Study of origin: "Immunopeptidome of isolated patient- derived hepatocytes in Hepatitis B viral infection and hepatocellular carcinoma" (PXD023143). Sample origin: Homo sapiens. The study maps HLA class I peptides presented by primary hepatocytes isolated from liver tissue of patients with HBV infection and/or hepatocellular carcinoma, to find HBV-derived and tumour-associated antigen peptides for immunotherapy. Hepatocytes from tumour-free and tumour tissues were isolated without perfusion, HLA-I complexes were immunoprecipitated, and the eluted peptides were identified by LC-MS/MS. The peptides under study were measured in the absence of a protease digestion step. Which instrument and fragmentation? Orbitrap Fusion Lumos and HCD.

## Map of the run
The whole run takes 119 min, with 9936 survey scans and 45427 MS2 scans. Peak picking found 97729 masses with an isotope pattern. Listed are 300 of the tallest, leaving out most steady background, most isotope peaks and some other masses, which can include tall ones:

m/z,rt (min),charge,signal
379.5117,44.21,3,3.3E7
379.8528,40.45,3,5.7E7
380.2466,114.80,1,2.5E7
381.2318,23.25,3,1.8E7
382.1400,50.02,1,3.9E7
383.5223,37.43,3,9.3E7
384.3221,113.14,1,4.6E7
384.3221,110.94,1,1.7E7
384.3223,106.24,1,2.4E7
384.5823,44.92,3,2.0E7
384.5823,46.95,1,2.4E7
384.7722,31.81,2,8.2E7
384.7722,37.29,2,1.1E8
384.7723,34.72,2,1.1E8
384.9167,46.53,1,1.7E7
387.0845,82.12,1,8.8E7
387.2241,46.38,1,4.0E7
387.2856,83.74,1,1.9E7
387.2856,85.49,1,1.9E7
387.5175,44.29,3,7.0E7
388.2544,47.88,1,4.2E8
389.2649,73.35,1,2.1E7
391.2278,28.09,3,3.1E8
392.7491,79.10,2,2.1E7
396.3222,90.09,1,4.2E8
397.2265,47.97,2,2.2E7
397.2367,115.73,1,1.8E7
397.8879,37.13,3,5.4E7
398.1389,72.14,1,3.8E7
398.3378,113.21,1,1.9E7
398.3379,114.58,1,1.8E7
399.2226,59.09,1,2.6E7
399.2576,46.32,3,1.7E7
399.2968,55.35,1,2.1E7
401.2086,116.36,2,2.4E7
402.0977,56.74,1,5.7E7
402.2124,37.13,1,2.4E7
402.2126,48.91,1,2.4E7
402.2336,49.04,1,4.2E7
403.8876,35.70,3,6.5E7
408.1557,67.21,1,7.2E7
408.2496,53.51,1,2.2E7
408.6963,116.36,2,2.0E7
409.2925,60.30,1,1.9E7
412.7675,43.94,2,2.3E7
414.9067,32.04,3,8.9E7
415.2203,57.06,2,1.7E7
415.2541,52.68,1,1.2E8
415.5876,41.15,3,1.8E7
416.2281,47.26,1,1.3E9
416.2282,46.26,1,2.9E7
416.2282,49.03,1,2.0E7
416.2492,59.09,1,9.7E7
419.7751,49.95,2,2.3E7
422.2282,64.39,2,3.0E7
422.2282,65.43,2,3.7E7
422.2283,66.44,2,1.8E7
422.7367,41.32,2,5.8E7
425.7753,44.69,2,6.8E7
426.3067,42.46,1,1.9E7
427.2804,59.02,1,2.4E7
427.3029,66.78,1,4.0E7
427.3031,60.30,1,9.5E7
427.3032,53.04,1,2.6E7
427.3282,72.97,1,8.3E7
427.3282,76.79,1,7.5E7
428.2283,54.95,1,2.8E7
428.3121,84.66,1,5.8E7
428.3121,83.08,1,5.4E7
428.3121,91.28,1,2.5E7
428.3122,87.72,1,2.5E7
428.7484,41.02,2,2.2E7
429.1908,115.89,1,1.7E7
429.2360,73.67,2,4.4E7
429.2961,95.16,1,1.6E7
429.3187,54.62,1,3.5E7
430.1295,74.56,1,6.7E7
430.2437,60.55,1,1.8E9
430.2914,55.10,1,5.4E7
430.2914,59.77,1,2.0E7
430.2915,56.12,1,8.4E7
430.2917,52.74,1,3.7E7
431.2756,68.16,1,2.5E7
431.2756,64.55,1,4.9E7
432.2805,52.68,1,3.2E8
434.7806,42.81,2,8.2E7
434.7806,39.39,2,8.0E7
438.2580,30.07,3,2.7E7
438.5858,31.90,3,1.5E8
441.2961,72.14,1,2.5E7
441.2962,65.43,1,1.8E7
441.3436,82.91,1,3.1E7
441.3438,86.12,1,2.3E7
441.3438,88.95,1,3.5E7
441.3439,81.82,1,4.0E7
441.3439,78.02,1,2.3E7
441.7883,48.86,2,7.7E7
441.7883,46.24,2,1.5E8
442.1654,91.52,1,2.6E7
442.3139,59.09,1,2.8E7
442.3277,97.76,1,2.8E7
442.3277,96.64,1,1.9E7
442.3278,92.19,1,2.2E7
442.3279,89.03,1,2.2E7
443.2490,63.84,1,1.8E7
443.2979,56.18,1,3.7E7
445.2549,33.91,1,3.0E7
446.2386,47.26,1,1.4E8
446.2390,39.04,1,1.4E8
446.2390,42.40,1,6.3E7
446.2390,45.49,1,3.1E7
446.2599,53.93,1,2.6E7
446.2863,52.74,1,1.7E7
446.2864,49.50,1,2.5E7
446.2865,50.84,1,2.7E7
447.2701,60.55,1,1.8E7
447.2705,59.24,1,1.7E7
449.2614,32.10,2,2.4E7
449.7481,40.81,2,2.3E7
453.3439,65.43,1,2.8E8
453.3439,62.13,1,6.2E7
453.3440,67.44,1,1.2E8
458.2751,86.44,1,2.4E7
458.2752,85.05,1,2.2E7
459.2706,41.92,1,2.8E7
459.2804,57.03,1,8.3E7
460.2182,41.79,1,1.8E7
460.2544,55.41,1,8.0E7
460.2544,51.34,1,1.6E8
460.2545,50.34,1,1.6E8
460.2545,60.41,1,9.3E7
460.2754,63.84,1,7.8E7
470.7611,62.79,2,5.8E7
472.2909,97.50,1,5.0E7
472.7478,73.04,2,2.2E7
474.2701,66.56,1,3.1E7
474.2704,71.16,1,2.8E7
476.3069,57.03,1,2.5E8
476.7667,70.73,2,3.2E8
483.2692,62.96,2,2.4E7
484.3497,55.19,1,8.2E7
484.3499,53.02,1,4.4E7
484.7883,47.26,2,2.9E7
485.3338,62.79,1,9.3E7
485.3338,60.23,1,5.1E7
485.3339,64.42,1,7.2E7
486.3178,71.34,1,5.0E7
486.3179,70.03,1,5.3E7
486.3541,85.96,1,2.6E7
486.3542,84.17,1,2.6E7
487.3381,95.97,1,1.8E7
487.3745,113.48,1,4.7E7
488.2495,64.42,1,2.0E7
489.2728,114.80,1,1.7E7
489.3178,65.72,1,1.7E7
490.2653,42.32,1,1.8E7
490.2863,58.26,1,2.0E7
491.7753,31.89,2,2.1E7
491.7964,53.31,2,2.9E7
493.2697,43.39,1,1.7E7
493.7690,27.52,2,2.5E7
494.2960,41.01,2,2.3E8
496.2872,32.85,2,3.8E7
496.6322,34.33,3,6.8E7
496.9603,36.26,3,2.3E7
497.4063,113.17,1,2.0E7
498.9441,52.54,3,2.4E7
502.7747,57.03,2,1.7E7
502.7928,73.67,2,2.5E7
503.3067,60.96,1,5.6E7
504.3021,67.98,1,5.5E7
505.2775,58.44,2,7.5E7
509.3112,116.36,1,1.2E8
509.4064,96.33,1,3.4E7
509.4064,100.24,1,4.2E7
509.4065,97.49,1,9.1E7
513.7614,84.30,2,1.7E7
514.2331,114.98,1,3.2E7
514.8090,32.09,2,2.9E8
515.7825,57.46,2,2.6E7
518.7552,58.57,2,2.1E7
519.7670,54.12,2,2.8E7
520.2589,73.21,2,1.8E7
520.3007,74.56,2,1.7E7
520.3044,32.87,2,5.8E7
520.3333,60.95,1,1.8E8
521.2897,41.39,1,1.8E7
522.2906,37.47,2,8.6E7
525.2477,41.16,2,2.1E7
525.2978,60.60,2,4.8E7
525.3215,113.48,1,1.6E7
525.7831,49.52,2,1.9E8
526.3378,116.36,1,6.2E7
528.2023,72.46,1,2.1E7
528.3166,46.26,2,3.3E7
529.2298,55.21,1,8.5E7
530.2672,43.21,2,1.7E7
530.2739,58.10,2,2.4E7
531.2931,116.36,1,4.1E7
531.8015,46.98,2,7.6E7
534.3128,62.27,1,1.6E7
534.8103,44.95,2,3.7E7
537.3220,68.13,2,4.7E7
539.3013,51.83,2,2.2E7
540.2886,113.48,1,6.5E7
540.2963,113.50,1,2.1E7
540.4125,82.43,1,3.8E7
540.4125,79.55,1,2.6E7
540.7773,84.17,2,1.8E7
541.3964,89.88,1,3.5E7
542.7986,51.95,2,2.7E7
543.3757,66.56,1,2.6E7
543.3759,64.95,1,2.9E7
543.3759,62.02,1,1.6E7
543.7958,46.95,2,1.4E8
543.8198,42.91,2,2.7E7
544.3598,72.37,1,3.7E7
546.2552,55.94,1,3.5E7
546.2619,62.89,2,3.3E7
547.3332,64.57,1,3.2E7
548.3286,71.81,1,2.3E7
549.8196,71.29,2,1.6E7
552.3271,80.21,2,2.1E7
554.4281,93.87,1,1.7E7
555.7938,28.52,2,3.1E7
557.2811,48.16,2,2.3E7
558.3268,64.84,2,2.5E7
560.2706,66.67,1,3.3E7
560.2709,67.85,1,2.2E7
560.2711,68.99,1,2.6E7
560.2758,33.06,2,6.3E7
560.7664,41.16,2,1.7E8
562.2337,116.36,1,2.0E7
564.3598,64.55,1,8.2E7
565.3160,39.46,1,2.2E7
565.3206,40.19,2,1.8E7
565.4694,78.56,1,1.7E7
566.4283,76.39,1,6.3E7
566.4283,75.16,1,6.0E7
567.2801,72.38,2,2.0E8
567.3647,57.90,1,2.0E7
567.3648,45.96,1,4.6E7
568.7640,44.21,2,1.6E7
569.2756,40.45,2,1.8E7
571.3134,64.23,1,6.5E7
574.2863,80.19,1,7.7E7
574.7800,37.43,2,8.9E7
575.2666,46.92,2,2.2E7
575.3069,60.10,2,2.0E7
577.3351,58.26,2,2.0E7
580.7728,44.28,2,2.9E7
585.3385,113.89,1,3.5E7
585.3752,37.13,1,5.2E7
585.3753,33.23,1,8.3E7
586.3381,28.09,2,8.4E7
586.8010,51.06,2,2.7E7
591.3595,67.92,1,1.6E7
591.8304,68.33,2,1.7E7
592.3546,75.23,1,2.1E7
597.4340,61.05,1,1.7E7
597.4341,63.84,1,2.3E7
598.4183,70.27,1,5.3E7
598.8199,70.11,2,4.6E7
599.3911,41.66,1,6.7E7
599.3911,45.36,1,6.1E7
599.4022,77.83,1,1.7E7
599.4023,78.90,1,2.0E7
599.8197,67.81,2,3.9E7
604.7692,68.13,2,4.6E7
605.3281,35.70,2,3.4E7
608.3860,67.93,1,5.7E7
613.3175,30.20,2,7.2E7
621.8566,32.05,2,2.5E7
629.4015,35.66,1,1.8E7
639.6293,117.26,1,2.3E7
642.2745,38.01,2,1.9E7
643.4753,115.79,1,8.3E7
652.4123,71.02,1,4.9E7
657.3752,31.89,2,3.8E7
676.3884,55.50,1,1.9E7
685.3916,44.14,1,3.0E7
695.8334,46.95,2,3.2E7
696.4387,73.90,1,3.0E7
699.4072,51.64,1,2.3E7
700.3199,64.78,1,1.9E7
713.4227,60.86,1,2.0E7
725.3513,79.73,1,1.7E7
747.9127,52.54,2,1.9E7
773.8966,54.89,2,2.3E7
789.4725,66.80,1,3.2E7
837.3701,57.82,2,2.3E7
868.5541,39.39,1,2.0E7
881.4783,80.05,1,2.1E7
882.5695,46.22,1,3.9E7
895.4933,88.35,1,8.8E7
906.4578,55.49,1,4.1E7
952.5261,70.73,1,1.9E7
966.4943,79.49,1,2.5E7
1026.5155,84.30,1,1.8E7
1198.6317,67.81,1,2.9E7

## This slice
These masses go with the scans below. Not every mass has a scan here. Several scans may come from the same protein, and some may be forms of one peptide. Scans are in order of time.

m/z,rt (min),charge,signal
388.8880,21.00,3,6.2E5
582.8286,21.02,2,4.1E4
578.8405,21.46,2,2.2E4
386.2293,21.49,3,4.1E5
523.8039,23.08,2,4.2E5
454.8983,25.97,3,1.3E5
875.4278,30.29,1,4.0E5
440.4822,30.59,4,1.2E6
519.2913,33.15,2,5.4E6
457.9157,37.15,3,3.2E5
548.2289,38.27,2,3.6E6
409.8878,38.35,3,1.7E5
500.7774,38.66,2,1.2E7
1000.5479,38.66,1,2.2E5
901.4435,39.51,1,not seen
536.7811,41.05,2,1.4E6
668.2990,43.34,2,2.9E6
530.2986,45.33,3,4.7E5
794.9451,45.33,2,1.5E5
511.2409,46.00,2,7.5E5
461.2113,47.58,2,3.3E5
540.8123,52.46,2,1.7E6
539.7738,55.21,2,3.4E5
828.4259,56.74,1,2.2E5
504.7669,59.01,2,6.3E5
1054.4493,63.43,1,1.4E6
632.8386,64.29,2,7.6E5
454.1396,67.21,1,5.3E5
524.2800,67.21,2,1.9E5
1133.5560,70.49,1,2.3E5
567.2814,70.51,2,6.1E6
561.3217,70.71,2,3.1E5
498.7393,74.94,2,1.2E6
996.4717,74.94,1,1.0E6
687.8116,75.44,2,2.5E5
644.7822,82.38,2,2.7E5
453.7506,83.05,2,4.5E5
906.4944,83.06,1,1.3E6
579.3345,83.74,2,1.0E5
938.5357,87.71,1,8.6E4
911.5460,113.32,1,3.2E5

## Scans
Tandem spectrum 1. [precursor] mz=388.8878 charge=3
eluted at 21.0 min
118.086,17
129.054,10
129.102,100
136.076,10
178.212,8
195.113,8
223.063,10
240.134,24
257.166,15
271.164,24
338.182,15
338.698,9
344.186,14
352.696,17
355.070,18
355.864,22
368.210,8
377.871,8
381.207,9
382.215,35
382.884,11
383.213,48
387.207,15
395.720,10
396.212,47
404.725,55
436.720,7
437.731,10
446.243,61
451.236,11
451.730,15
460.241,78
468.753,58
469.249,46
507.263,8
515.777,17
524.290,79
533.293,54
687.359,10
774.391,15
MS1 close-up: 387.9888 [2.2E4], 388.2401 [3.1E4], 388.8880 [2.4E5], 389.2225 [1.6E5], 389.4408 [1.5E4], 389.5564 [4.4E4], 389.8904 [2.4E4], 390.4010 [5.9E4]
What each peak is:
* 524.290 = b8++
* 460.241 = b7++
* 383.213 = p-NH3+++
* 396.212 = b6++
* 271.164 = b4++
* 118.086 = y1
* 515.777 = b8-NH3++
* 352.696 = b5++
* 774.391 = b6-NH3
* 387.207 = b6-H2O++
* 451.730 = b7-NH3++
* 344.186 = b5-NH3++
* 451.236 = b7-H2O++
* 382.884 = p-H2O+++
* 687.359 = b5-NH3
* 136.076 = immonium Y
Assignment: RVREYSQKV
How sure: 99%
Protein: Tetratricopeptide repeat protein 9C (TTC9C, Q8N5M4)

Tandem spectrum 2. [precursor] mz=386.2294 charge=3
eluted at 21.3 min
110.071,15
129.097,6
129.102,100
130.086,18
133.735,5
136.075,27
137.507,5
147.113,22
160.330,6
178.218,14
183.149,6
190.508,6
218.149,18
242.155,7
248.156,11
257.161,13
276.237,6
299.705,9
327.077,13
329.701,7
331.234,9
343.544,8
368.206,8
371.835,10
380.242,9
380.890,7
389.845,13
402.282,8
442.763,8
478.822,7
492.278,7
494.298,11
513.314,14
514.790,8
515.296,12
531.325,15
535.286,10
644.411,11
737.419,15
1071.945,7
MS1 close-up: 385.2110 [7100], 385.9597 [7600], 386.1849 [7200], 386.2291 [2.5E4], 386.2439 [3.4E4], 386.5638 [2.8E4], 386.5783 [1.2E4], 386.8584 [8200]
What each peak is:
* 129.102 = y1-H2O
* 136.075 = immonium Y
* 147.113 = y1
* 130.086 = y1-NH3
* 218.149 = y2
* 737.419 = y6
* 494.298 = y4
* 535.286 = b4
* 331.234 = y3
* 514.790 = y8++
Assignment: KYKDKYLAK
How sure: 99%
Protein: 55 kDa erythrocyte membrane protein (MPP1, Q00013)

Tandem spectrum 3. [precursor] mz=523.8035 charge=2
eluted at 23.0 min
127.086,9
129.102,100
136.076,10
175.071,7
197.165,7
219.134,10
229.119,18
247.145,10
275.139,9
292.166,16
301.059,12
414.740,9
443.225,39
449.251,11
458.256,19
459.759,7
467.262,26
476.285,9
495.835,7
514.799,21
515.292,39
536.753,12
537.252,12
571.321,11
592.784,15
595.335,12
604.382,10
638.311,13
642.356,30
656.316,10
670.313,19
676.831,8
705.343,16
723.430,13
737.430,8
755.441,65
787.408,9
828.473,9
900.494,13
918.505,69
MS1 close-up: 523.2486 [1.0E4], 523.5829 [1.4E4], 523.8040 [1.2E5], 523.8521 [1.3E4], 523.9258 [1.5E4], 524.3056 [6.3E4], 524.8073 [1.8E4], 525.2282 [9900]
What each peak is:
* 918.505 = y8
* 755.441 = y7
* 515.292 = p-NH3++
* 443.225 = y4
* 642.356 = y6
* 514.799 = p-H2O++
* 458.256 = b8++
* 292.166 = b2
* 900.494 = y8-H2O
* 723.430 = b6-H2O
* 449.251 = b8-H2O++
* 571.321 = y5
* 136.076 = immonium Y
* 604.382 = b5
* 219.134 = y2
* 275.139 = b2-NH3
* 828.473 = b7
* 476.285 = b4
* 414.740 = b7++
* 737.430 = y7-H2O
* 175.071 = internal SS
* 459.759 = y8++
Assignment: KYLAKHSSI
How sure: 99%
Protein: 55 kDa erythrocyte membrane protein (MPP1, Q00013)

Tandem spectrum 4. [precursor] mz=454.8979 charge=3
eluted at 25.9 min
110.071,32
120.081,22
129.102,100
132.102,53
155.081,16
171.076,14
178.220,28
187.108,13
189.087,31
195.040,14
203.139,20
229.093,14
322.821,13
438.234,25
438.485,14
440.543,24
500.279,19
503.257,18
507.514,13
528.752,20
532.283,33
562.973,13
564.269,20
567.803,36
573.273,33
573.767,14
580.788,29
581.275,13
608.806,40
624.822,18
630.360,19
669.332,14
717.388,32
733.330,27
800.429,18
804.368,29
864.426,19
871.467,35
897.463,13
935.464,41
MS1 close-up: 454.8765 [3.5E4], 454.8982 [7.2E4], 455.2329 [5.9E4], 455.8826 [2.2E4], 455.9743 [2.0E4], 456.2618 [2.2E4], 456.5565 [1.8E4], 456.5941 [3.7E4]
What each peak is:
* 132.102 = y1
* 935.464 = y9
* 567.803 = y11++
* 871.467 = y9-CH4SO
* 532.283 = y10++
* 717.388 = y7
* 804.368 = b8
* 733.330 = b7
* 203.139 = y2
* 630.360 = y6
* 864.426 = y8
* 800.429 = y8-CH4SO
* 624.822 = y12++
* 669.332 = b7-CH4SO
* 229.093 = b2
Assignment: NNAKAM[+15.9949]SARAEAI
How sure: 99%
Protein: Large ribosomal subunit protein eL29 (RPL29, P47914)

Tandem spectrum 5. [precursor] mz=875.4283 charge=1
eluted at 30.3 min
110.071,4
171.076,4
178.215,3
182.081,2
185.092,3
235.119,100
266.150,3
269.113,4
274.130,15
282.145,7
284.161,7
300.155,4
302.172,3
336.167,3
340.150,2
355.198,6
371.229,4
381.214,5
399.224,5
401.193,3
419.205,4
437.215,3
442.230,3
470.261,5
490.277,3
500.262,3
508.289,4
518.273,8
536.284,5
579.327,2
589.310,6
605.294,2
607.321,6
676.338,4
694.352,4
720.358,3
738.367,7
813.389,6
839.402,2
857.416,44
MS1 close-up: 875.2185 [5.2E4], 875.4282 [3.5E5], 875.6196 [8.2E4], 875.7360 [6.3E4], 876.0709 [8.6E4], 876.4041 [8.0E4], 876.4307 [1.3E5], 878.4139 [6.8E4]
What each peak is:
* 235.119 = b2
* 857.416 = p-H2O
* 518.273 = b5-H2O
* 282.145 = internal PTT-H2O
* 738.367 = y7
* 284.161 = internal TTV-H2O
* 607.321 = b6
* 589.310 = b6-H2O
* 399.224 = internal PTTV
* 536.284 = b5
* 470.261 = internal PTTVA
* 676.338 = b7-H2O
* 269.113 = y2
* 419.205 = b4-H2O
* 110.071 = immonium H
* 508.289 = a5
* 694.352 = b7
* 300.155 = internal PTT
* 720.358 = y7-H2O
* 437.215 = b4
* 336.167 = b3
* 302.172 = internal TTV
* 182.081 = y1
* 579.327 = a6
* 340.150 = y3
Assignment: HPTTVASY
How sure: 99%
Protein: Zinc finger RNA-binding protein (ZFR, Q96KR1)

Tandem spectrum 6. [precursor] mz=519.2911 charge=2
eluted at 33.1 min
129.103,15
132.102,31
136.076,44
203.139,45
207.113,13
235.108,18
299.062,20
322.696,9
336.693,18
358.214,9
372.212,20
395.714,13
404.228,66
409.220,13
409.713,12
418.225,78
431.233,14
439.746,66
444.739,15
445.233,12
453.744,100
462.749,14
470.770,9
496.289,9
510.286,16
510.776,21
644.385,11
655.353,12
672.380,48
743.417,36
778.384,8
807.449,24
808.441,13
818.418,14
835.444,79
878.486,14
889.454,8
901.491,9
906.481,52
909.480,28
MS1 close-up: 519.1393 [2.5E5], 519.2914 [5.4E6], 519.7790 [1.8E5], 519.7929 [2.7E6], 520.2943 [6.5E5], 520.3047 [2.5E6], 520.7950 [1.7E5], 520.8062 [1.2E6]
What each peak is:
* 453.744 = b8++
* 835.444 = b7
* 418.225 = b7++
* 906.481 = b8
* 672.380 = b6
* 203.139 = y2
* 136.076 = immonium Y
* 132.102 = y1
* 909.480 = y8
* 807.449 = a7
* 510.776 = p-NH3++
* 336.693 = b6++
* 235.108 = internal AY
* 510.286 = p-H2O++
* 444.739 = b8-H2O++
* 878.486 = a8
* 818.418 = b7-NH3
* 207.113 = internal AY-CO
* 409.220 = b7-H2O++
* 395.714 = y7-H2O++
* 445.233 = b8-NH3++
* 655.353 = b6-NH3
* 409.713 = b7-NH3++
* 644.385 = a6
* 889.454 = b8-NH3
Assignment: KTRQSAYAL
How sure: 99%
Protein: Interferon-induced helicase C domain-containing protein 1 (IFIH1, Q9BYX4)

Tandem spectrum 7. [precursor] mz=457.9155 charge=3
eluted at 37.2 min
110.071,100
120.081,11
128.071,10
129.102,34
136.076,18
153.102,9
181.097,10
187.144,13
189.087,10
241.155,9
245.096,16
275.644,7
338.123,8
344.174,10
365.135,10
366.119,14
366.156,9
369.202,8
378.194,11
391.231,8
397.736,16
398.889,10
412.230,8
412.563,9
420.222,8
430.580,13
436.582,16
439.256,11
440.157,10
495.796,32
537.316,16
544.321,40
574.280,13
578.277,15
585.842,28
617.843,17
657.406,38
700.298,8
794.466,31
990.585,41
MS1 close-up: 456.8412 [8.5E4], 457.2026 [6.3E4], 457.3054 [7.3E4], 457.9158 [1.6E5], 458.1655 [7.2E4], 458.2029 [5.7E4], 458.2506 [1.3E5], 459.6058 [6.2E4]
What each peak is:
* 110.071 = immonium H
* 990.585 = y8
* 544.321 = y4
* 657.406 = y5
* 495.796 = y8++
* 794.466 = y6
* 585.842 = y10-CH4SO++
* 617.843 = y10++
* 436.582 = p-CH4SO+++
* 245.096 = internal PM[+15.9949]
* 397.736 = y6++
* 578.277 = b5
* 412.563 = y10+++ iso1
* 412.230 = y10+++
Assignment: HPM[+15.9949]PVHLQQRL
How sure: 99%
Protein: GDH/6PGL endoplasmic bifunctional protein (H6PD, O95479)

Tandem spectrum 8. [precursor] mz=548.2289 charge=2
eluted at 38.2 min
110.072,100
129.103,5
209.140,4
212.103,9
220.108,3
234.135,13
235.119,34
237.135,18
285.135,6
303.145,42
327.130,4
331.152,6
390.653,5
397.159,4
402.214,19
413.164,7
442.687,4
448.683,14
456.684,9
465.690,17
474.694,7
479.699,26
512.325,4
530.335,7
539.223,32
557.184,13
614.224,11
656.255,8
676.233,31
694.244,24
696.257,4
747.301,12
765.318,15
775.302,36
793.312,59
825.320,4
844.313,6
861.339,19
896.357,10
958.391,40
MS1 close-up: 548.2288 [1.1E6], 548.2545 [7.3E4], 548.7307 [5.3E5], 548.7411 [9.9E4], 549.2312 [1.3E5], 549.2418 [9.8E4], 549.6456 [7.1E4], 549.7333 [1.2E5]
What each peak is:
* 110.072 = immonium H
* 793.312 = b7
* 303.145 = y2
* 958.391 = y8
* 775.302 = b7-H2O
* 235.119 = b2
* 539.223 = p-H2O++
* 676.233 = b6-H2O
* 479.699 = y8++
* 694.244 = b6
* 402.214 = y3
* 861.339 = y7
* 237.135 = internal VH
* 465.690 = b8++
* 765.318 = a7
* 557.184 = internal PNDDD
* 747.301 = y6
* 456.684 = b8-H2O++
* 212.103 = internal PN
* 656.255 = internal PNDDDV
* 844.313 = y7-NH3
* 331.152 = b3-H2O
* 285.135 = y2-H2O
* 397.159 = b7++
* 327.130 = internal PND
* 209.140 = internal VH-CO
Assignment: HPNDDDVHF
How sure: 99%
Protein: 5'-3' exoribonuclease 1 (XRN1, Q8IZH2)

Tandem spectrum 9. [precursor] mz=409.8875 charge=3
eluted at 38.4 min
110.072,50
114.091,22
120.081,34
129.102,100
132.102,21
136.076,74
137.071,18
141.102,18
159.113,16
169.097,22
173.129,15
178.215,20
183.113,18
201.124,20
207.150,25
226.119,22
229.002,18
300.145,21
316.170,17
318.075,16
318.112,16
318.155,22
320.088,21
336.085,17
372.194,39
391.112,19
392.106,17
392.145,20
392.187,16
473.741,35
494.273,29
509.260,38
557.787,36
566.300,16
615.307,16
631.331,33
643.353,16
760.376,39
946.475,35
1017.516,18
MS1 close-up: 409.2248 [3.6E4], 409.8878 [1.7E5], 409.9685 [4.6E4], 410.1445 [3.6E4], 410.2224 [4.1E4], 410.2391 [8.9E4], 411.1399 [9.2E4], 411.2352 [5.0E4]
What each peak is:
* 136.076 = immonium Y
* 110.072 = immonium H
* 372.194 = y10+++
* 760.376 = y6
* 509.260 = y9++
* 557.787 = y10++
* 946.475 = y8
* 473.741 = y8++
* 631.331 = y5
* 494.273 = y4
* 1017.516 = y9
* 316.170 = y5++
Assignment: IPASVEHGRVY
How sure: 99%
Protein: 3 beta-hydroxysteroid dehydrogenase type 7 (HSD3B7, Q9H2F3)

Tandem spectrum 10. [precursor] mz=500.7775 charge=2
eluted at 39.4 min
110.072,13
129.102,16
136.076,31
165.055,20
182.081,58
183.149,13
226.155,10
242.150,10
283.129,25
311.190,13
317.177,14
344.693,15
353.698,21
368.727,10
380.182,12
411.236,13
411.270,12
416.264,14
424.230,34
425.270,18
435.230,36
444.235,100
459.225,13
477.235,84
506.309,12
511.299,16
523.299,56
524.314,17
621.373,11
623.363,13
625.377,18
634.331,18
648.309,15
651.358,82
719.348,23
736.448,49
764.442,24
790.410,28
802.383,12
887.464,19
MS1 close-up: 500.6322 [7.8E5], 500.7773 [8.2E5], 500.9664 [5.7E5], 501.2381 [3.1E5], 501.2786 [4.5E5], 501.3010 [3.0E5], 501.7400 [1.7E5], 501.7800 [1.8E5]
What each peak is:
* 444.235 = y8++
* 477.235 = y4
* 182.081 = y1
* 435.230 = y8-H2O++
* 136.076 = immonium Y
* 790.410 = y7
* 283.129 = y2
* 887.464 = y8
* 524.314 = b5
* 411.236 = internal PNKA
* 183.149 = a2
* 311.190 = b6++
* 459.225 = y4-H2O
* 506.309 = b5-H2O
* 380.182 = y3
* 621.373 = b6
Assignment: LPNKAPPTY
How sure: 99%
Protein: Cytochrome P450 3A4 (CYP3A4, P08684) (or a close relative)

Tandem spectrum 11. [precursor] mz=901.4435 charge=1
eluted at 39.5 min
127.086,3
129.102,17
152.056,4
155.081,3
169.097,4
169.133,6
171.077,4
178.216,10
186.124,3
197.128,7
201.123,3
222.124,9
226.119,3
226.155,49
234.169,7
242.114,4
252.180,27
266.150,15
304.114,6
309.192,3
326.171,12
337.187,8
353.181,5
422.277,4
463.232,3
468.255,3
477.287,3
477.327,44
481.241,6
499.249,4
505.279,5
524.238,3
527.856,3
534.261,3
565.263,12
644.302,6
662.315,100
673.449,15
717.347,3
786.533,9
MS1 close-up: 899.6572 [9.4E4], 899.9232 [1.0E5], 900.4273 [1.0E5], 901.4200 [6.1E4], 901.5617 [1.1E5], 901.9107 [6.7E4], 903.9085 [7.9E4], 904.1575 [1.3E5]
What each peak is:
* 662.315 = y6
* 266.150 = internal PAP
* 565.263 = y5
* 337.187 = b4
* 481.241 = internal PPASQ
* 644.302 = y6-H2O
* 353.181 = internal PPAS
* 505.279 = b6
* 169.097 = b2
* 309.192 = a4
Assignment: APAPPASQY
How sure: 80%
Not ruled out: APAPPQFSS - 20%
The evidence is split between these peptides.
Protein: Breast cancer anti-estrogen resistance protein 1 (BCAR1, P56945), if the peptide is right

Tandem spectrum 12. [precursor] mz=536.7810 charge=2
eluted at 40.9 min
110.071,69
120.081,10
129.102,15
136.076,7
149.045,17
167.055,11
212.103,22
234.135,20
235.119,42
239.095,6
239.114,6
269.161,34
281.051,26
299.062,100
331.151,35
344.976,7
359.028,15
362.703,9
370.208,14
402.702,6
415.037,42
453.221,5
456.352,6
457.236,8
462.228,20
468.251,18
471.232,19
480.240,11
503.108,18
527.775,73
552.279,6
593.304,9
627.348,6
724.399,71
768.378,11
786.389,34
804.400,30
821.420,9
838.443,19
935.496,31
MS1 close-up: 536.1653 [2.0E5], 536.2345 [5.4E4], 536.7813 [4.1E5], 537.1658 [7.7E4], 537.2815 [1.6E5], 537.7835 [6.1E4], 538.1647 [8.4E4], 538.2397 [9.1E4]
What each peak is:
* 527.775 = p-H2O++
* 724.399 = y7
* 110.071 = immonium H
* 235.119 = b2
* 331.151 = b3-H2O
* 269.161 = y2
* 786.389 = b8-H2O
* 935.496 = y9
* 804.400 = b8
* 212.103 = internal PN
* 462.228 = b9-H2O++
* 838.443 = y8
* 471.232 = b9++
* 468.251 = y9++
* 370.208 = y3
* 362.703 = y7++
* 821.420 = y8-NH3
* 593.304 = internal PGSITH
* 627.348 = y6
* 402.702 = b8++
* 239.114 = internal TH
Assignment: HPNPGSITHL
How sure: 99%
Protein: Mediator of RNA polymerase II transcription subunit 12 (MED12, Q93074)

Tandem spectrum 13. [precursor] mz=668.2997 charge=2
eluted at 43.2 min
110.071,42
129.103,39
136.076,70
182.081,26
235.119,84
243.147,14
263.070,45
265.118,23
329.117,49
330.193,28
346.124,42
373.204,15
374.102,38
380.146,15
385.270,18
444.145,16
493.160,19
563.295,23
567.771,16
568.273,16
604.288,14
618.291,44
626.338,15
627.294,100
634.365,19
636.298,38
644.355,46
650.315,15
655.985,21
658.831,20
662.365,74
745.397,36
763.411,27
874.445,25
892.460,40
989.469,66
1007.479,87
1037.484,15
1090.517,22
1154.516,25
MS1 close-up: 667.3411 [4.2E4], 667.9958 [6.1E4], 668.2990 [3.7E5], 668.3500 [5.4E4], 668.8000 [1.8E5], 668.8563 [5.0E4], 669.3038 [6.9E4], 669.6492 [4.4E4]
What each peak is:
* 1007.479 = b9
* 235.119 = b2
* 662.365 = b6
* 136.076 = immonium Y
* 989.469 = b9-H2O
* 329.117 = y2
* 644.355 = b6-H2O
* 263.070 = internal DM[+15.9949]
* 110.071 = immonium H
* 346.124 = internal TED
* 892.460 = b8
* 636.298 = p-CH4SO++
* 745.397 = b7-H2O
* 330.193 = b3-H2O
* 763.411 = b7
* 182.081 = y1
* 1154.516 = b10
* 874.445 = b8-H2O
* 563.295 = b5
* 265.118 = y2-CH4SO
* 1090.517 = b10-CH4SO
* 634.365 = a6
* 493.160 = internal TEDM[+15.9949]
* 444.145 = y3
* 380.146 = y3-CH4SO
* 373.204 = b7-H2O++
* 1037.484 = y9-CH4SO
Assignment: HPLNTVTEDM[+15.9949]Y
How sure: 99%
Protein: 55 kDa erythrocyte membrane protein (MPP1, Q00013)

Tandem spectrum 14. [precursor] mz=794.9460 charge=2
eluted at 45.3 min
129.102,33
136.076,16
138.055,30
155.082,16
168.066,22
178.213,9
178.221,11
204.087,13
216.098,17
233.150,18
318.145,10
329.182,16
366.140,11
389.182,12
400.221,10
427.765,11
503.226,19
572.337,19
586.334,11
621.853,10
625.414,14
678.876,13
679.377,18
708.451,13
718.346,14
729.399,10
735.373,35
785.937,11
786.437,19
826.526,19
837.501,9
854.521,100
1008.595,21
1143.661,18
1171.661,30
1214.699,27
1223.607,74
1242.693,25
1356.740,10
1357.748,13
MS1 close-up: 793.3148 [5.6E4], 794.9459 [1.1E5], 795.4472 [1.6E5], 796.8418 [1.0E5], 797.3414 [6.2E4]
What each peak is:
* 854.521 = b7
* 735.373 = y7
* 1171.661 = b10
* 1214.699 = a11
* 1242.693 = b11
* 1008.595 = b9
* 786.437 = p-NH3++
* 826.526 = a7
* 503.226 = internal PGYAN
* 1143.661 = a10
* 679.377 = b12++ iso1
* 233.150 = y2
* 216.098 = internal NT
* 329.182 = y3-H2O
* 155.082 = internal PG
* 136.076 = immonium Y
* 625.414 = b5
* 718.346 = y7-NH3
* 1357.748 = b12 iso1
* 678.876 = b12++
* 708.451 = b6-H2O
* 389.182 = internal PGYA
* 586.334 = b10++
* 427.765 = b7++
* 785.937 = p-H2O++
* 318.145 = internal PGY
* 400.221 = y4-H2O
* 729.399 = b13++
* 621.853 = b11++
* 1356.740 = b12
* 837.501 = b7-NH3
Assignment: KVRIQTQPGYANTL
How sure: 99%
Protein: Solute carrier family 25 member 3 (SLC25A3, Q00325)

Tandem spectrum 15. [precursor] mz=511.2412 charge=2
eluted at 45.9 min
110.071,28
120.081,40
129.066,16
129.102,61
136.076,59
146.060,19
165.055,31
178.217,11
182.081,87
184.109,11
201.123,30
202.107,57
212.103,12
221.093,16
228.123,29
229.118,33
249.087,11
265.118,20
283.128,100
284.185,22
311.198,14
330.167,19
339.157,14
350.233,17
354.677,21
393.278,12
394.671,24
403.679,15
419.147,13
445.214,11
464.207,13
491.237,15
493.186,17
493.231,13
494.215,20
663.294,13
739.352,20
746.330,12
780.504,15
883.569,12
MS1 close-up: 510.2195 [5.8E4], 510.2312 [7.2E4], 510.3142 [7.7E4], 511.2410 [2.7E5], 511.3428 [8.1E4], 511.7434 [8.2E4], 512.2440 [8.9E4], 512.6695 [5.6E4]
What each peak is:
* 283.128 = y2
* 182.081 = y1
* 136.076 = immonium Y
* 120.081 = immonium F
* 110.071 = immonium H
* 265.118 = y2-H2O
* 739.352 = b7
* 491.237 = b5
* 212.103 = b2
* 445.214 = y8-H2O++
* 184.109 = a2
Assignment: NPAAHTFTY
How sure: 99%
Protein: Mediator of RNA polymerase II transcription subunit 12 (MED12, Q93074)

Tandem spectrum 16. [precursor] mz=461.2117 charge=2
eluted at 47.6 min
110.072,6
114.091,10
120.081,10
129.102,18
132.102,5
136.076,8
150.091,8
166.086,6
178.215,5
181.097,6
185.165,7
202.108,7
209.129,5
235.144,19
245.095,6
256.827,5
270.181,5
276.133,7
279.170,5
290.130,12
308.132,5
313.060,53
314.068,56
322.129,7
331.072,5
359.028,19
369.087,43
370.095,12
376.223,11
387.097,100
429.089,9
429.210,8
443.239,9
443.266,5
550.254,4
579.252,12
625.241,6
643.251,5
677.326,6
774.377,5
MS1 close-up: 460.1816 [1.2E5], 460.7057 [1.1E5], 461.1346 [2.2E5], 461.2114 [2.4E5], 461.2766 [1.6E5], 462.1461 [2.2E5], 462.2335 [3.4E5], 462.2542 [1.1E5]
What each peak is:
* 579.252 = b6-CH4SO
* 120.081 = immonium F
* 429.210 = p-CH4SO++
* 322.129 = b6++
* 166.086 = y1
* 110.072 = immonium H
* 245.095 = b2
* 625.241 = b6-H2O
* 181.097 = b2-CH4SO
* 677.326 = y6
* 279.170 = y2
* 774.377 = y7
* 643.251 = b6
Assignment: M[+15.9949]PSSSHLF
How sure: 90%
Protein: 5'-3' exoribonuclease 1 (XRN1, Q8IZH2)

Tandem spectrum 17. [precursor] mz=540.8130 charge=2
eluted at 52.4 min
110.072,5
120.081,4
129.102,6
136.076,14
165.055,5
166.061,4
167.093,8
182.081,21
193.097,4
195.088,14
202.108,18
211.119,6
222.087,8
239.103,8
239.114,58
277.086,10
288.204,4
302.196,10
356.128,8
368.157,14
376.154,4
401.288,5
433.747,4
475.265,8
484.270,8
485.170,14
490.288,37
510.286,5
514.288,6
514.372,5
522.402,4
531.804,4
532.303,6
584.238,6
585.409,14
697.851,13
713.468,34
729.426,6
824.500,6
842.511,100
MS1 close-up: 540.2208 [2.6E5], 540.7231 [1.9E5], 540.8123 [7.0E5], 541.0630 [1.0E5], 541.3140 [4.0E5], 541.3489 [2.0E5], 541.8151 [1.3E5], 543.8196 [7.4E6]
What each peak is:
* 842.511 = y7
* 239.114 = b2
* 490.288 = y8++
* 713.468 = y6
* 368.157 = b3
* 585.409 = y5
* 475.265 = b8++
* 532.303 = p-NH3++
* 211.119 = a2
* 824.500 = y7-H2O
* 514.372 = y4
* 110.072 = immonium H
* 401.288 = y3
* 531.804 = p-H2O++
* 288.204 = y2
Assignment: THEQAILRL
How sure: 99%
Protein: Dolichyl-diphosphooligosaccharide--protein glycosyltransferase subunit 2 (RPN2, P04844)

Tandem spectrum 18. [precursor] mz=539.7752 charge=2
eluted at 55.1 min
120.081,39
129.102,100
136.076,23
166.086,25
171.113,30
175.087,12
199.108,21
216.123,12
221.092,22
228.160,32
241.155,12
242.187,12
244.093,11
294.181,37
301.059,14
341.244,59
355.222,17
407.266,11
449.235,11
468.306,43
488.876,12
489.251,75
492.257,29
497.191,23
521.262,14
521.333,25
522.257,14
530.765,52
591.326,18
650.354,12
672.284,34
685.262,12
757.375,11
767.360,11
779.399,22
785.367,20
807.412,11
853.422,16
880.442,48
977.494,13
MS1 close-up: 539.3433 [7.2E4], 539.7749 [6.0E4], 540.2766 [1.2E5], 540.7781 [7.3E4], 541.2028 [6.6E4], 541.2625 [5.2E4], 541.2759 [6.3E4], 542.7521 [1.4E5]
What each peak is:
* 489.251 = y8++
* 530.765 = p-H2O++
* 880.442 = y7
* 120.081 = immonium F
* 294.181 = y2
* 672.284 = b6
* 171.113 = a2
* 166.086 = y1
* 779.399 = y6
* 199.108 = b2
* 785.367 = b7
* 977.494 = y8
* 242.187 = internal LK
* 650.354 = y5
* 244.093 = internal EN
* 407.266 = y3
* 767.360 = b7-H2O
* 757.375 = a7
Assignment: TPTENELKF
How sure: 99%
Protein: Trafficking protein particle complex subunit 2-like protein (TRAPPC2L, Q9UL33)

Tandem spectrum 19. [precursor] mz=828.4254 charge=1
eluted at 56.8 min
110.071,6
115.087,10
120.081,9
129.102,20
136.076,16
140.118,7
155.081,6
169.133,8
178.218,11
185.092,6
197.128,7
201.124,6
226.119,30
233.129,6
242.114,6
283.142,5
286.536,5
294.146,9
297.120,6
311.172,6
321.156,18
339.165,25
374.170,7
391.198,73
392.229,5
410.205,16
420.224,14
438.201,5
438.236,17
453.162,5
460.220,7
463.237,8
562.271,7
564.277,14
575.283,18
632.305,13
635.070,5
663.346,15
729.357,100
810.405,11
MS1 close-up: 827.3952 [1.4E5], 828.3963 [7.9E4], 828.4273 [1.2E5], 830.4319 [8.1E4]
What each peak is:
* 729.357 = y7
* 391.198 = y3
* 226.119 = internal PQ
* 339.165 = internal PGPS
* 575.283 = y5
* 438.236 = b5
* 410.205 = internal PSPQ
* 663.346 = b7
* 420.224 = b5-H2O
* 564.277 = internal PGPSPQ
* 632.305 = y6
* 120.081 = immonium F
* 294.146 = y2
* 169.133 = a2
* 197.128 = b2
* 460.220 = y4-H2O
* 155.081 = internal PG
* 185.092 = internal PS
* 242.114 = internal GPS
Assignment: VPGPSPQF
How sure: 99%
Protein: Breast cancer anti-estrogen resistance protein 1 (BCAR1, P56945)

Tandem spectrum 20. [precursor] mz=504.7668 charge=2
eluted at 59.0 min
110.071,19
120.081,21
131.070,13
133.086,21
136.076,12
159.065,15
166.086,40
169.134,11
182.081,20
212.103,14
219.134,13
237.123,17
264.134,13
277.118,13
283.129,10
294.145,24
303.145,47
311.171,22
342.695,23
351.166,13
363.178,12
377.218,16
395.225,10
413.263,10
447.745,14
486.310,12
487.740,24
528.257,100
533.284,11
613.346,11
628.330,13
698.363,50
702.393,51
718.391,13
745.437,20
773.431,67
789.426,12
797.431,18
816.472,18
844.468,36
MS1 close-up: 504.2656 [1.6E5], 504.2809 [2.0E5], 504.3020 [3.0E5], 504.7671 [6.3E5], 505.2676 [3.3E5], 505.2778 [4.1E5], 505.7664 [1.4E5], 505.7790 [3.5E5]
What each peak is:
* 528.257 = y4
* 698.363 = y6
* 303.145 = y2
* 166.086 = y1
* 294.145 = b3-NH3
* 311.171 = b3
* 120.081 = immonium F
* 110.071 = immonium H
* 797.431 = y7
* 447.745 = y8++
* 212.103 = b2
* 351.166 = b4-NH3
* 363.178 = internal PQH
Assignment: NPVGLPQHF
How sure: 99%
Protein: Histone-lysine N-methyltransferase 2C (KMT2C, Q8NEZ4)

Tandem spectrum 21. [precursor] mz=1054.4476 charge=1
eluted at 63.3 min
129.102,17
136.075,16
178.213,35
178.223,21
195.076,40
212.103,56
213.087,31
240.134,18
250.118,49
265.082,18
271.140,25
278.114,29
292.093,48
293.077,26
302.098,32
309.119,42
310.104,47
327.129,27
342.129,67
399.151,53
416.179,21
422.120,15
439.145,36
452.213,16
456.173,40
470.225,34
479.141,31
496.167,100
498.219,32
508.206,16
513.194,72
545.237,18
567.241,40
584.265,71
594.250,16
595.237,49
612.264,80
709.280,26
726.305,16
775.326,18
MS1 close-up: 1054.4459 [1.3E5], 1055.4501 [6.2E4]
What each peak is:
* 496.167 = b5-NH3
* 612.264 = b6
* 513.194 = b5
* 584.265 = a6
* 342.129 = internal PDE
* 212.103 = b2
* 399.151 = internal PDEG
* 595.237 = b6-NH3
* 456.173 = b4
* 439.145 = b4-NH3
* 498.219 = internal PDEGV
* 302.098 = internal DEG
* 327.129 = b3
* 709.280 = b7-NH3
* 271.140 = internal GVN
* 726.305 = b7
* 136.075 = immonium Y
* 594.250 = b6-H2O
Assignment: NPDEGVNYF
How sure: 99%
Protein: F-box only protein 8 (FBXO8, Q9NRD0)

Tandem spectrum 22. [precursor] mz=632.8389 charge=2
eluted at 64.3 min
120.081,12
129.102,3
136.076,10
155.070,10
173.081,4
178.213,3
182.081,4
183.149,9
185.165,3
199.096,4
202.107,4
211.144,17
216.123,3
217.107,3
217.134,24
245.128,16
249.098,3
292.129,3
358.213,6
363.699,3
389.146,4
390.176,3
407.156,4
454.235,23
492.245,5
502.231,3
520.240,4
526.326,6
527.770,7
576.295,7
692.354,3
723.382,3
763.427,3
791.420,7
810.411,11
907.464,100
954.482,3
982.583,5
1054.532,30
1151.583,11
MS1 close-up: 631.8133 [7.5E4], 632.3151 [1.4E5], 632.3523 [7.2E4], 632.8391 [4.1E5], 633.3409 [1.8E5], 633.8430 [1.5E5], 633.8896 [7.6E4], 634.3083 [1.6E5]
What each peak is:
* 907.464 = y8
* 1054.532 = y9
* 217.134 = internal PF-CO
* 454.235 = y8++
* 211.144 = b2
* 245.128 = internal PF
* 120.081 = immonium F
* 810.411 = y7
* 1151.583 = y10
* 136.076 = immonium Y
* 183.149 = a2
* 576.295 = y10++
* 527.770 = y9++
* 358.213 = b3
* 492.245 = y4-H2O
* 182.081 = y1
* 723.382 = y6
Assignment: IPFPSGRTNLY
How sure: 99%
Protein: N-sulphoglucosamine sulphohydrolase (SGSH, P51688)

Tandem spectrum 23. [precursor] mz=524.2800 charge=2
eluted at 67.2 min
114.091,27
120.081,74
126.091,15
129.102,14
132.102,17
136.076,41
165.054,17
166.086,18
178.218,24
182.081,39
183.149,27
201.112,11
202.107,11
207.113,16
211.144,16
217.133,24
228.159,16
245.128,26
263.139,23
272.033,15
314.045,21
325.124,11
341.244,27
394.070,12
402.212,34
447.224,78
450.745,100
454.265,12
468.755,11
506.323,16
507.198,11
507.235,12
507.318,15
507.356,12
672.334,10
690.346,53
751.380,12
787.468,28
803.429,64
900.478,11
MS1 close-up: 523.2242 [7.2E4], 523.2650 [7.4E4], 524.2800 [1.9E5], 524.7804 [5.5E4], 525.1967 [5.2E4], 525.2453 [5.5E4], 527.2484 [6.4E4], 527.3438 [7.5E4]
What each peak is:
* 450.745 = y8++
* 447.224 = y4
* 120.081 = immonium F
* 803.429 = y7
* 690.346 = y6
* 183.149 = internal PI-CO
* 245.128 = b2
* 217.133 = a2
* 166.086 = y1
* 211.144 = internal PI
* 454.265 = internal PIDK
* 900.478 = y8
* 672.334 = y6-H2O
Assignment: FPIDKPPSF
How sure: 99%
Protein: Plexin-A3 (PLXNA3, P51805)

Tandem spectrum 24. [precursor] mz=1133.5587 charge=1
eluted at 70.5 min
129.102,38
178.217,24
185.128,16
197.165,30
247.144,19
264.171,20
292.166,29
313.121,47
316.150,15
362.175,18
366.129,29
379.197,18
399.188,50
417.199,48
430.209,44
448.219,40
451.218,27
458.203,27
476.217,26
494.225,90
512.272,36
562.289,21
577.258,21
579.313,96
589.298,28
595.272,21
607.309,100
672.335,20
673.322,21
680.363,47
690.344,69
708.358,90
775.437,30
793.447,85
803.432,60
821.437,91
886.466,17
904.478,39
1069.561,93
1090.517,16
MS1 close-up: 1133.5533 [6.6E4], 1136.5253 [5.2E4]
What each peak is:
* 607.309 = b5
* 579.313 = a5
* 1069.561 = p-CH4SO
* 821.437 = b7
* 708.358 = b6
* 494.225 = b4
* 793.447 = a7
* 690.344 = b6-H2O
* 803.432 = b7-H2O
* 417.199 = internal SDIT
* 313.121 = y2
* 680.363 = a6
* 904.478 = b8-CH4SO
* 366.129 = internal YSD
* 292.166 = b2
* 589.298 = b5-H2O
* 476.217 = b4-H2O
* 264.171 = a2
* 379.197 = b3
* 362.175 = internal TIM[+15.9949]
* 316.150 = internal SDI
Assignment: KYSDITIM[+15.9949]F
How sure: 99%
Protein: Guanidinoacetate N-methyltransferase (GAMT, Q14353)

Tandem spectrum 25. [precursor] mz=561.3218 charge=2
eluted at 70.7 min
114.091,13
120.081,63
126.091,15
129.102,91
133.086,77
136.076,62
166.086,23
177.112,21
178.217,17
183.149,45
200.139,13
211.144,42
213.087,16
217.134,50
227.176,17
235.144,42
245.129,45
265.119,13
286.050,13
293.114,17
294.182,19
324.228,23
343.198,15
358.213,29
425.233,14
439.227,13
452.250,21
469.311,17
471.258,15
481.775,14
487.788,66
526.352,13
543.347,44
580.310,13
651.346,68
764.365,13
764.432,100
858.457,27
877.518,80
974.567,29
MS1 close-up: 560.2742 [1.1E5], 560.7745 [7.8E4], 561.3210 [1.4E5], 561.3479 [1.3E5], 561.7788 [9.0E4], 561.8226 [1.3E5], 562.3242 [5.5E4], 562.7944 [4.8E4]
What each peak is:
* 764.432 = y7
* 877.518 = y8
* 651.346 = y6
* 487.788 = y9++
* 120.081 = immonium F
* 217.134 = a2
* 183.149 = internal PI-CO
* 245.129 = b2
* 211.144 = internal PI
* 974.567 = y9
* 358.213 = b3
* 166.086 = y1
* 324.228 = internal PII
* 452.250 = y4
* 294.182 = y2
* 227.176 = internal II
* 200.139 = internal AK
* 580.310 = y5
Assignment: FPIIAQSAKF
How sure: 99%
Protein: PHD finger protein 11 (PHF11, Q9UIL8)

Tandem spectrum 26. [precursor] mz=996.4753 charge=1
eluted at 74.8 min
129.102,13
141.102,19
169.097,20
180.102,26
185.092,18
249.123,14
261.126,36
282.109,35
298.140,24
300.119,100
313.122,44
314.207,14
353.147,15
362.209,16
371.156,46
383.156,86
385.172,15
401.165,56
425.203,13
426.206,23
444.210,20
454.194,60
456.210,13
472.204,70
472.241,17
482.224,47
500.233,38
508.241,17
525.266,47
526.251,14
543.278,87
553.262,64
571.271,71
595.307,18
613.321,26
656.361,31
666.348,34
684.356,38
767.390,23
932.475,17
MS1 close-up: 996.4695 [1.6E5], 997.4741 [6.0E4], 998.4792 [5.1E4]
What each peak is:
* 300.119 = internal PSD
* 543.278 = a6
* 571.271 = b6
* 472.204 = b5
* 553.262 = b6-H2O
* 454.194 = b5-H2O
* 401.165 = internal PSDT
* 371.156 = b4
* 313.122 = y2
* 684.356 = b7
* 500.233 = internal PSDTV
* 282.109 = internal PSD-H2O
* 666.348 = b7-H2O
* 656.361 = a7
* 613.321 = internal PSDTVL
* 426.206 = y3
* 767.390 = b8-CH4SO
* 169.097 = b2
* 444.210 = a5
* 141.102 = a2
* 932.475 = p-CH4SO
* 362.209 = y3-CH4SO
* 353.147 = b4-H2O
* 249.123 = y2-CH4SO
* 314.207 = internal TVL
Assignment: APSDTVLM[+15.9949]F
How sure: 99%
Protein: RNA polymerase-associated protein CTR9 homolog (CTR9, Q6PD62)

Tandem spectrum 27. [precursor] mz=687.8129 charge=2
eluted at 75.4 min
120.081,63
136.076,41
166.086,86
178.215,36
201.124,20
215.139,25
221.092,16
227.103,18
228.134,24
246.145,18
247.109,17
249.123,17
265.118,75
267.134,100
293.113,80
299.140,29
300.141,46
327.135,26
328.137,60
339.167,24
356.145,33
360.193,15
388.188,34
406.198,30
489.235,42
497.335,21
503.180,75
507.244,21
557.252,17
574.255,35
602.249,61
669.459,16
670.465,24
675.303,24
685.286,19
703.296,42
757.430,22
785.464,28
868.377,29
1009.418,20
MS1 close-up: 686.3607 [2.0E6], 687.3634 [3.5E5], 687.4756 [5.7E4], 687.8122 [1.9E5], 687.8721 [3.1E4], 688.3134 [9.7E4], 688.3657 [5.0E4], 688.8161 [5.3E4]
What each peak is:
* 267.134 = y2
* 166.086 = y1
* 293.113 = b2
* 265.118 = a2
* 503.180 = internal PEEM[+15.9949]
* 120.081 = immonium F
* 602.249 = internal PEEM[+15.9949]V
* 703.296 = internal PEEM[+15.9949]VT
* 489.235 = b4-H2O
* 136.076 = immonium Y
* 388.188 = b3-H2O
* 356.145 = internal PEE
* 406.198 = b3
* 868.377 = y7
* 215.139 = internal LT
* 507.244 = b4
* 201.124 = internal VT
* 1009.418 = b8
* 227.103 = internal PE
* 247.109 = internal M[+15.9949]V
* 249.123 = y2-H2O
Assignment: EYLTPEEM[+15.9949]VTF
How sure: 99%
Protein: U4/U6.U5 tri-snRNP-associated protein 1 (SART1, O43290)

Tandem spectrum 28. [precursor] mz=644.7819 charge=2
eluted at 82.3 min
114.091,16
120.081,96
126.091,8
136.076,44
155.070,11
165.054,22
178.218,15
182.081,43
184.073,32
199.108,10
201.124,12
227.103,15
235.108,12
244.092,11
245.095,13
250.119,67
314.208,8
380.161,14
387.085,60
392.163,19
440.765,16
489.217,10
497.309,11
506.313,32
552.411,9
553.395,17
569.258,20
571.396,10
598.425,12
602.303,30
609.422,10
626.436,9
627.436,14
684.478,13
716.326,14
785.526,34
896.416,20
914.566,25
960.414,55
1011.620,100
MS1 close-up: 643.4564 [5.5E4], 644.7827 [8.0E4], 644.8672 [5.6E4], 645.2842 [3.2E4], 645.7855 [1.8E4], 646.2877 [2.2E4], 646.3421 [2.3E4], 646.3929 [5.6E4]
What each peak is:
* 120.081 = immonium F
* 960.414 = b8
* 136.076 = immonium Y
* 182.081 = y1
* 602.303 = b5
* 896.416 = b8-CH4SO
* 569.258 = internal PIDQD
* 392.163 = b3
* 716.326 = internal PIDQDF
* 245.095 = b2
* 489.217 = b4
Assignment: M[+15.9949]PFPIDQDFY
How sure: 99%
Protein: N-sulphoglucosamine sulphohydrolase (SGSH, P51688)

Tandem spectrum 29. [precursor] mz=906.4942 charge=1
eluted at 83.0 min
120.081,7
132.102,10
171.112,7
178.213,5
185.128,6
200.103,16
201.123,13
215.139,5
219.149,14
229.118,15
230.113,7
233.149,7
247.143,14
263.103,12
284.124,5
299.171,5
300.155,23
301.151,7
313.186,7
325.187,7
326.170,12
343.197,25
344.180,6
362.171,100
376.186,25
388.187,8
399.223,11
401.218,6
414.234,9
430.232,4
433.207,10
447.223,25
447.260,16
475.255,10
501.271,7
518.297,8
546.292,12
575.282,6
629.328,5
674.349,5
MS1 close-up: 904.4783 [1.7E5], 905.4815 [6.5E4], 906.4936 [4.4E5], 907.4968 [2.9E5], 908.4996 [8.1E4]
What each peak is:
* 362.171 = b3
* 343.197 = y3-H2O
* 447.223 = internal FDLA
* 376.186 = internal FDL
* 300.155 = internal DLA
* 447.260 = a4
* 247.143 = b2
* 219.149 = a2
* 546.292 = b5
* 132.102 = y1
* 475.255 = b4
* 414.234 = y4-H2O
* 518.297 = a5
* 301.151 = internal AQT
* 120.081 = immonium F
* 313.186 = internal LAQ
* 233.149 = y2
* 674.349 = b6
* 215.139 = y2-H2O
Assignment: VFDLAQTL
How sure: 99%
Protein: Guanine nucleotide exchange factor VAV3 (VAV3, Q9UKW4)

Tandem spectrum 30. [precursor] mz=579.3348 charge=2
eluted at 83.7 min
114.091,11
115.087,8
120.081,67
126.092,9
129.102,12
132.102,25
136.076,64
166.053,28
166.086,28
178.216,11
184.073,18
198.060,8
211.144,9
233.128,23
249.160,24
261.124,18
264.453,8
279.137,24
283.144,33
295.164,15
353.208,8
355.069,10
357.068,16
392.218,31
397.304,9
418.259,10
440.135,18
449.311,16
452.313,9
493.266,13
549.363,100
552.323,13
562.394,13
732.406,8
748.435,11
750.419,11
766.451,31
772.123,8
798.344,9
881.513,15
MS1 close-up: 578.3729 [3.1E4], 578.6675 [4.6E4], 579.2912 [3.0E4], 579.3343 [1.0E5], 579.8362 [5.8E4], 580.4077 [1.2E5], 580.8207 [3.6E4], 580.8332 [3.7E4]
What each peak is:
* 120.081 = immonium F
* 136.076 = immonium Y
* 766.451 = b6
* 392.218 = y3
* 132.102 = y1
* 249.160 = a2
* 295.164 = y2
* 881.513 = y7
* 552.323 = b4
* 493.266 = y4
* 748.435 = b6-H2O
* 114.091 = y1-H2O
Assignment: IYKFLTPYL
How sure: 99%
Protein: Intraflagellar transport protein 70B (IFT70B, Q8N4P2)

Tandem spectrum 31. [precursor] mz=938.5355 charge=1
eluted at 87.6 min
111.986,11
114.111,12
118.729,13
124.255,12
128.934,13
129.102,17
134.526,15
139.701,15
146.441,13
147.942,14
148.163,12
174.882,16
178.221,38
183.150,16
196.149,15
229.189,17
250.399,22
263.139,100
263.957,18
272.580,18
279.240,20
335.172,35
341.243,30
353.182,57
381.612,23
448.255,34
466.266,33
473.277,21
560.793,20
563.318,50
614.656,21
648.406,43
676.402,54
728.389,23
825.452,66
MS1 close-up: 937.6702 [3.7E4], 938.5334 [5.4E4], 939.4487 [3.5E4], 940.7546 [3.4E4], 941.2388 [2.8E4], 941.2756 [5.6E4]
What each peak is:
* 263.139 = y2
* 825.452 = y8
* 353.182 = internal PGPT
* 676.402 = b7
* 563.318 = b6
* 648.406 = a7
* 448.255 = b5-H2O
* 466.266 = b5
* 728.389 = y7
* 473.277 = y4
* 183.150 = a2
Assignment: IPGPTPLPF
How sure: 85%
Not ruled out: ASPPLPLPF - 15%
The evidence is split between these peptides.
Protein: Cytochrome P450 3A4 (CYP3A4, P08684) (or a close relative)

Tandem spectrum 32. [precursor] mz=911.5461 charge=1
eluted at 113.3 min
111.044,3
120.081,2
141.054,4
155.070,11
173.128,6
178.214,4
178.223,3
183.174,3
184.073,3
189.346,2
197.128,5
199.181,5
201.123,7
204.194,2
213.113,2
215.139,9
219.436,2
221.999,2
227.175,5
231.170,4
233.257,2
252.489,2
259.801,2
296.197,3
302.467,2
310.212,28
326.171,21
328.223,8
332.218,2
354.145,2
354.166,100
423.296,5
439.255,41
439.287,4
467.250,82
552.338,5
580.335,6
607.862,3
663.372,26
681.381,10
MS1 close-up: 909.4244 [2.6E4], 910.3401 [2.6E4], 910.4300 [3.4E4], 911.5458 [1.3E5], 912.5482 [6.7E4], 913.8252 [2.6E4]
What each peak is:
* 354.166 = b3
* 467.250 = b4
* 439.255 = a4
* 310.212 = internal LLT-H2O
* 663.372 = b6-H2O
* 326.171 = a3
* 681.381 = b6
* 215.139 = internal LT
* 328.223 = internal LLT
* 580.335 = b5
* 197.128 = internal LT-H2O
* 199.181 = internal IL-CO
* 227.175 = internal IL
* 552.338 = a5
* 231.170 = y2
* 332.218 = y3
Assignment: [-17.0265]-QEILLTIV
How sure: 80%
Not ruled out: none of these - 20%
Protein: Carnosine N-methyltransferase (CARNMT1, Q8N4J0), if the peptide is right

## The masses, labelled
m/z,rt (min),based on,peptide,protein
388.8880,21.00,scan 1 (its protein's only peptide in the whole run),RVREYSQKV,TTC9C (rests on one peptide)
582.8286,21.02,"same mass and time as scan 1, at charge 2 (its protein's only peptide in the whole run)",RVREYSQKV,TTC9C (rests on one peptide)
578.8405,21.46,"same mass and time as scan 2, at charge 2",KYKDKYLAK,MPP1
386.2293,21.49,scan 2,KYKDKYLAK,MPP1
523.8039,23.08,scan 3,KYLAKHSSI,MPP1
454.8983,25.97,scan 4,NNAKAM[+15.9949]SARAEAI,RPL29
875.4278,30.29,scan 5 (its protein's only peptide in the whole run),HPTTVASY,ZFR (rests on one peptide)
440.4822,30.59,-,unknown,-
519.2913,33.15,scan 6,KTRQSAYAL,IFIH1
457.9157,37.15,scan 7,HPM[+15.9949]PVHLQQRL,H6PD
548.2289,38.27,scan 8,HPNDDDVHF,XRN1
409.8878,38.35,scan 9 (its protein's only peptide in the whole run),IPASVEHGRVY,HSD3B7 (rests on one peptide)
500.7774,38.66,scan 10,LPNKAPPTY,CYP3A4 (or a close relative)
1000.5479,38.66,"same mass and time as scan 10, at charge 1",LPNKAPPTY,CYP3A4 (or a close relative)
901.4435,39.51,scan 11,APAPPASQY (uncertain),"BCAR1, if the peptide is right"
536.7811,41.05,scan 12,HPNPGSITHL,MED12
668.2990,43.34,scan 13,HPLNTVTEDM[+15.9949]Y,MPP1
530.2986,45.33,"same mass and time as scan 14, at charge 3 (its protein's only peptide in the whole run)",KVRIQTQPGYANTL,SLC25A3 (rests on one peptide)
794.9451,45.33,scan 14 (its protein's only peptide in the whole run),KVRIQTQPGYANTL,SLC25A3 (rests on one peptide)
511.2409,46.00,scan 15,NPAAHTFTY,MED12
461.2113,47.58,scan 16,M[+15.9949]PSSSHLF,XRN1
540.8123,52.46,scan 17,THEQAILRL,RPN2
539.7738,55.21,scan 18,TPTENELKF,TRAPPC2L
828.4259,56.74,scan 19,VPGPSPQF,BCAR1
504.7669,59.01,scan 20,NPVGLPQHF,KMT2C
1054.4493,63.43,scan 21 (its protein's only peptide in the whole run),NPDEGVNYF,FBXO8 (rests on one peptide)
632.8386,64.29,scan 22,IPFPSGRTNLY,SGSH
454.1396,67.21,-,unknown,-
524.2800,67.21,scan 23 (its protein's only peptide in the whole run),FPIDKPPSF,PLXNA3 (rests on one peptide)
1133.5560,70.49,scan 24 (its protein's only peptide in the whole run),KYSDITIM[+15.9949]F,GAMT (rests on one peptide)
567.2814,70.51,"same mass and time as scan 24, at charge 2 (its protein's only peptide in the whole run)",KYSDITIM[+15.9949]F,GAMT (rests on one peptide)
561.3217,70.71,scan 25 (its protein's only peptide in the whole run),FPIIAQSAKF,PHF11 (rests on one peptide)
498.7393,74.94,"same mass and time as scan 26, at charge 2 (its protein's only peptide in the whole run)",APSDTVLM[+15.9949]F,CTR9 (rests on one peptide)
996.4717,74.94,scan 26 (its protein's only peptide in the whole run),APSDTVLM[+15.9949]F,CTR9 (rests on one peptide)
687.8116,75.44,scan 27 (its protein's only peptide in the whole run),EYLTPEEM[+15.9949]VTF,SART1 (rests on one peptide)
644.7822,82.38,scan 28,M[+15.9949]PFPIDQDFY,SGSH
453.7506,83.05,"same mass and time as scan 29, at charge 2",VFDLAQTL,VAV3
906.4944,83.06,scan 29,VFDLAQTL,VAV3
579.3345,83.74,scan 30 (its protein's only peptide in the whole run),IYKFLTPYL,IFT70B (rests on one peptide)
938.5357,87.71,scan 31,IPGPTPLPF,CYP3A4 (or a close relative)
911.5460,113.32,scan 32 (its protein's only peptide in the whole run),[-17.0265]-QEILLTIV (uncertain),"CARNMT1, if the peptide is right (rests on one peptide)"

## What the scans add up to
- Scans 2, 3 and 13: 3 peptides of 55 kDa erythrocyte membrane protein (MPP1, Q00013). These scans cover residues 38-48 and 250-262 of its 466 residues.
- Scans 8 and 16: 2 peptides of 5'-3' exoribonuclease 1 (XRN1, Q8IZH2). These scans cover residues 45-53 and 1556-1563 of its 1706 residues.
- Scans 10 and 31: 2 peptides of Cytochrome P450 3A4 (CYP3A4, P08684). These scans cover residues 38-46 and 339-347 of its 503 residues. Each could also come from a close relative.
- Scans 12 and 15: 2 peptides of Mediator of RNA polymerase II transcription subunit 12 (MED12, Q93074). These scans cover residues 1028-1036 and 1823-1832 of its 2177 residues.
- Scans 22 and 28: 2 peptides of N-sulphoglucosamine sulphohydrolase (SGSH, P51688). These scans cover residues 276-286 and 394-403 of its 502 residues.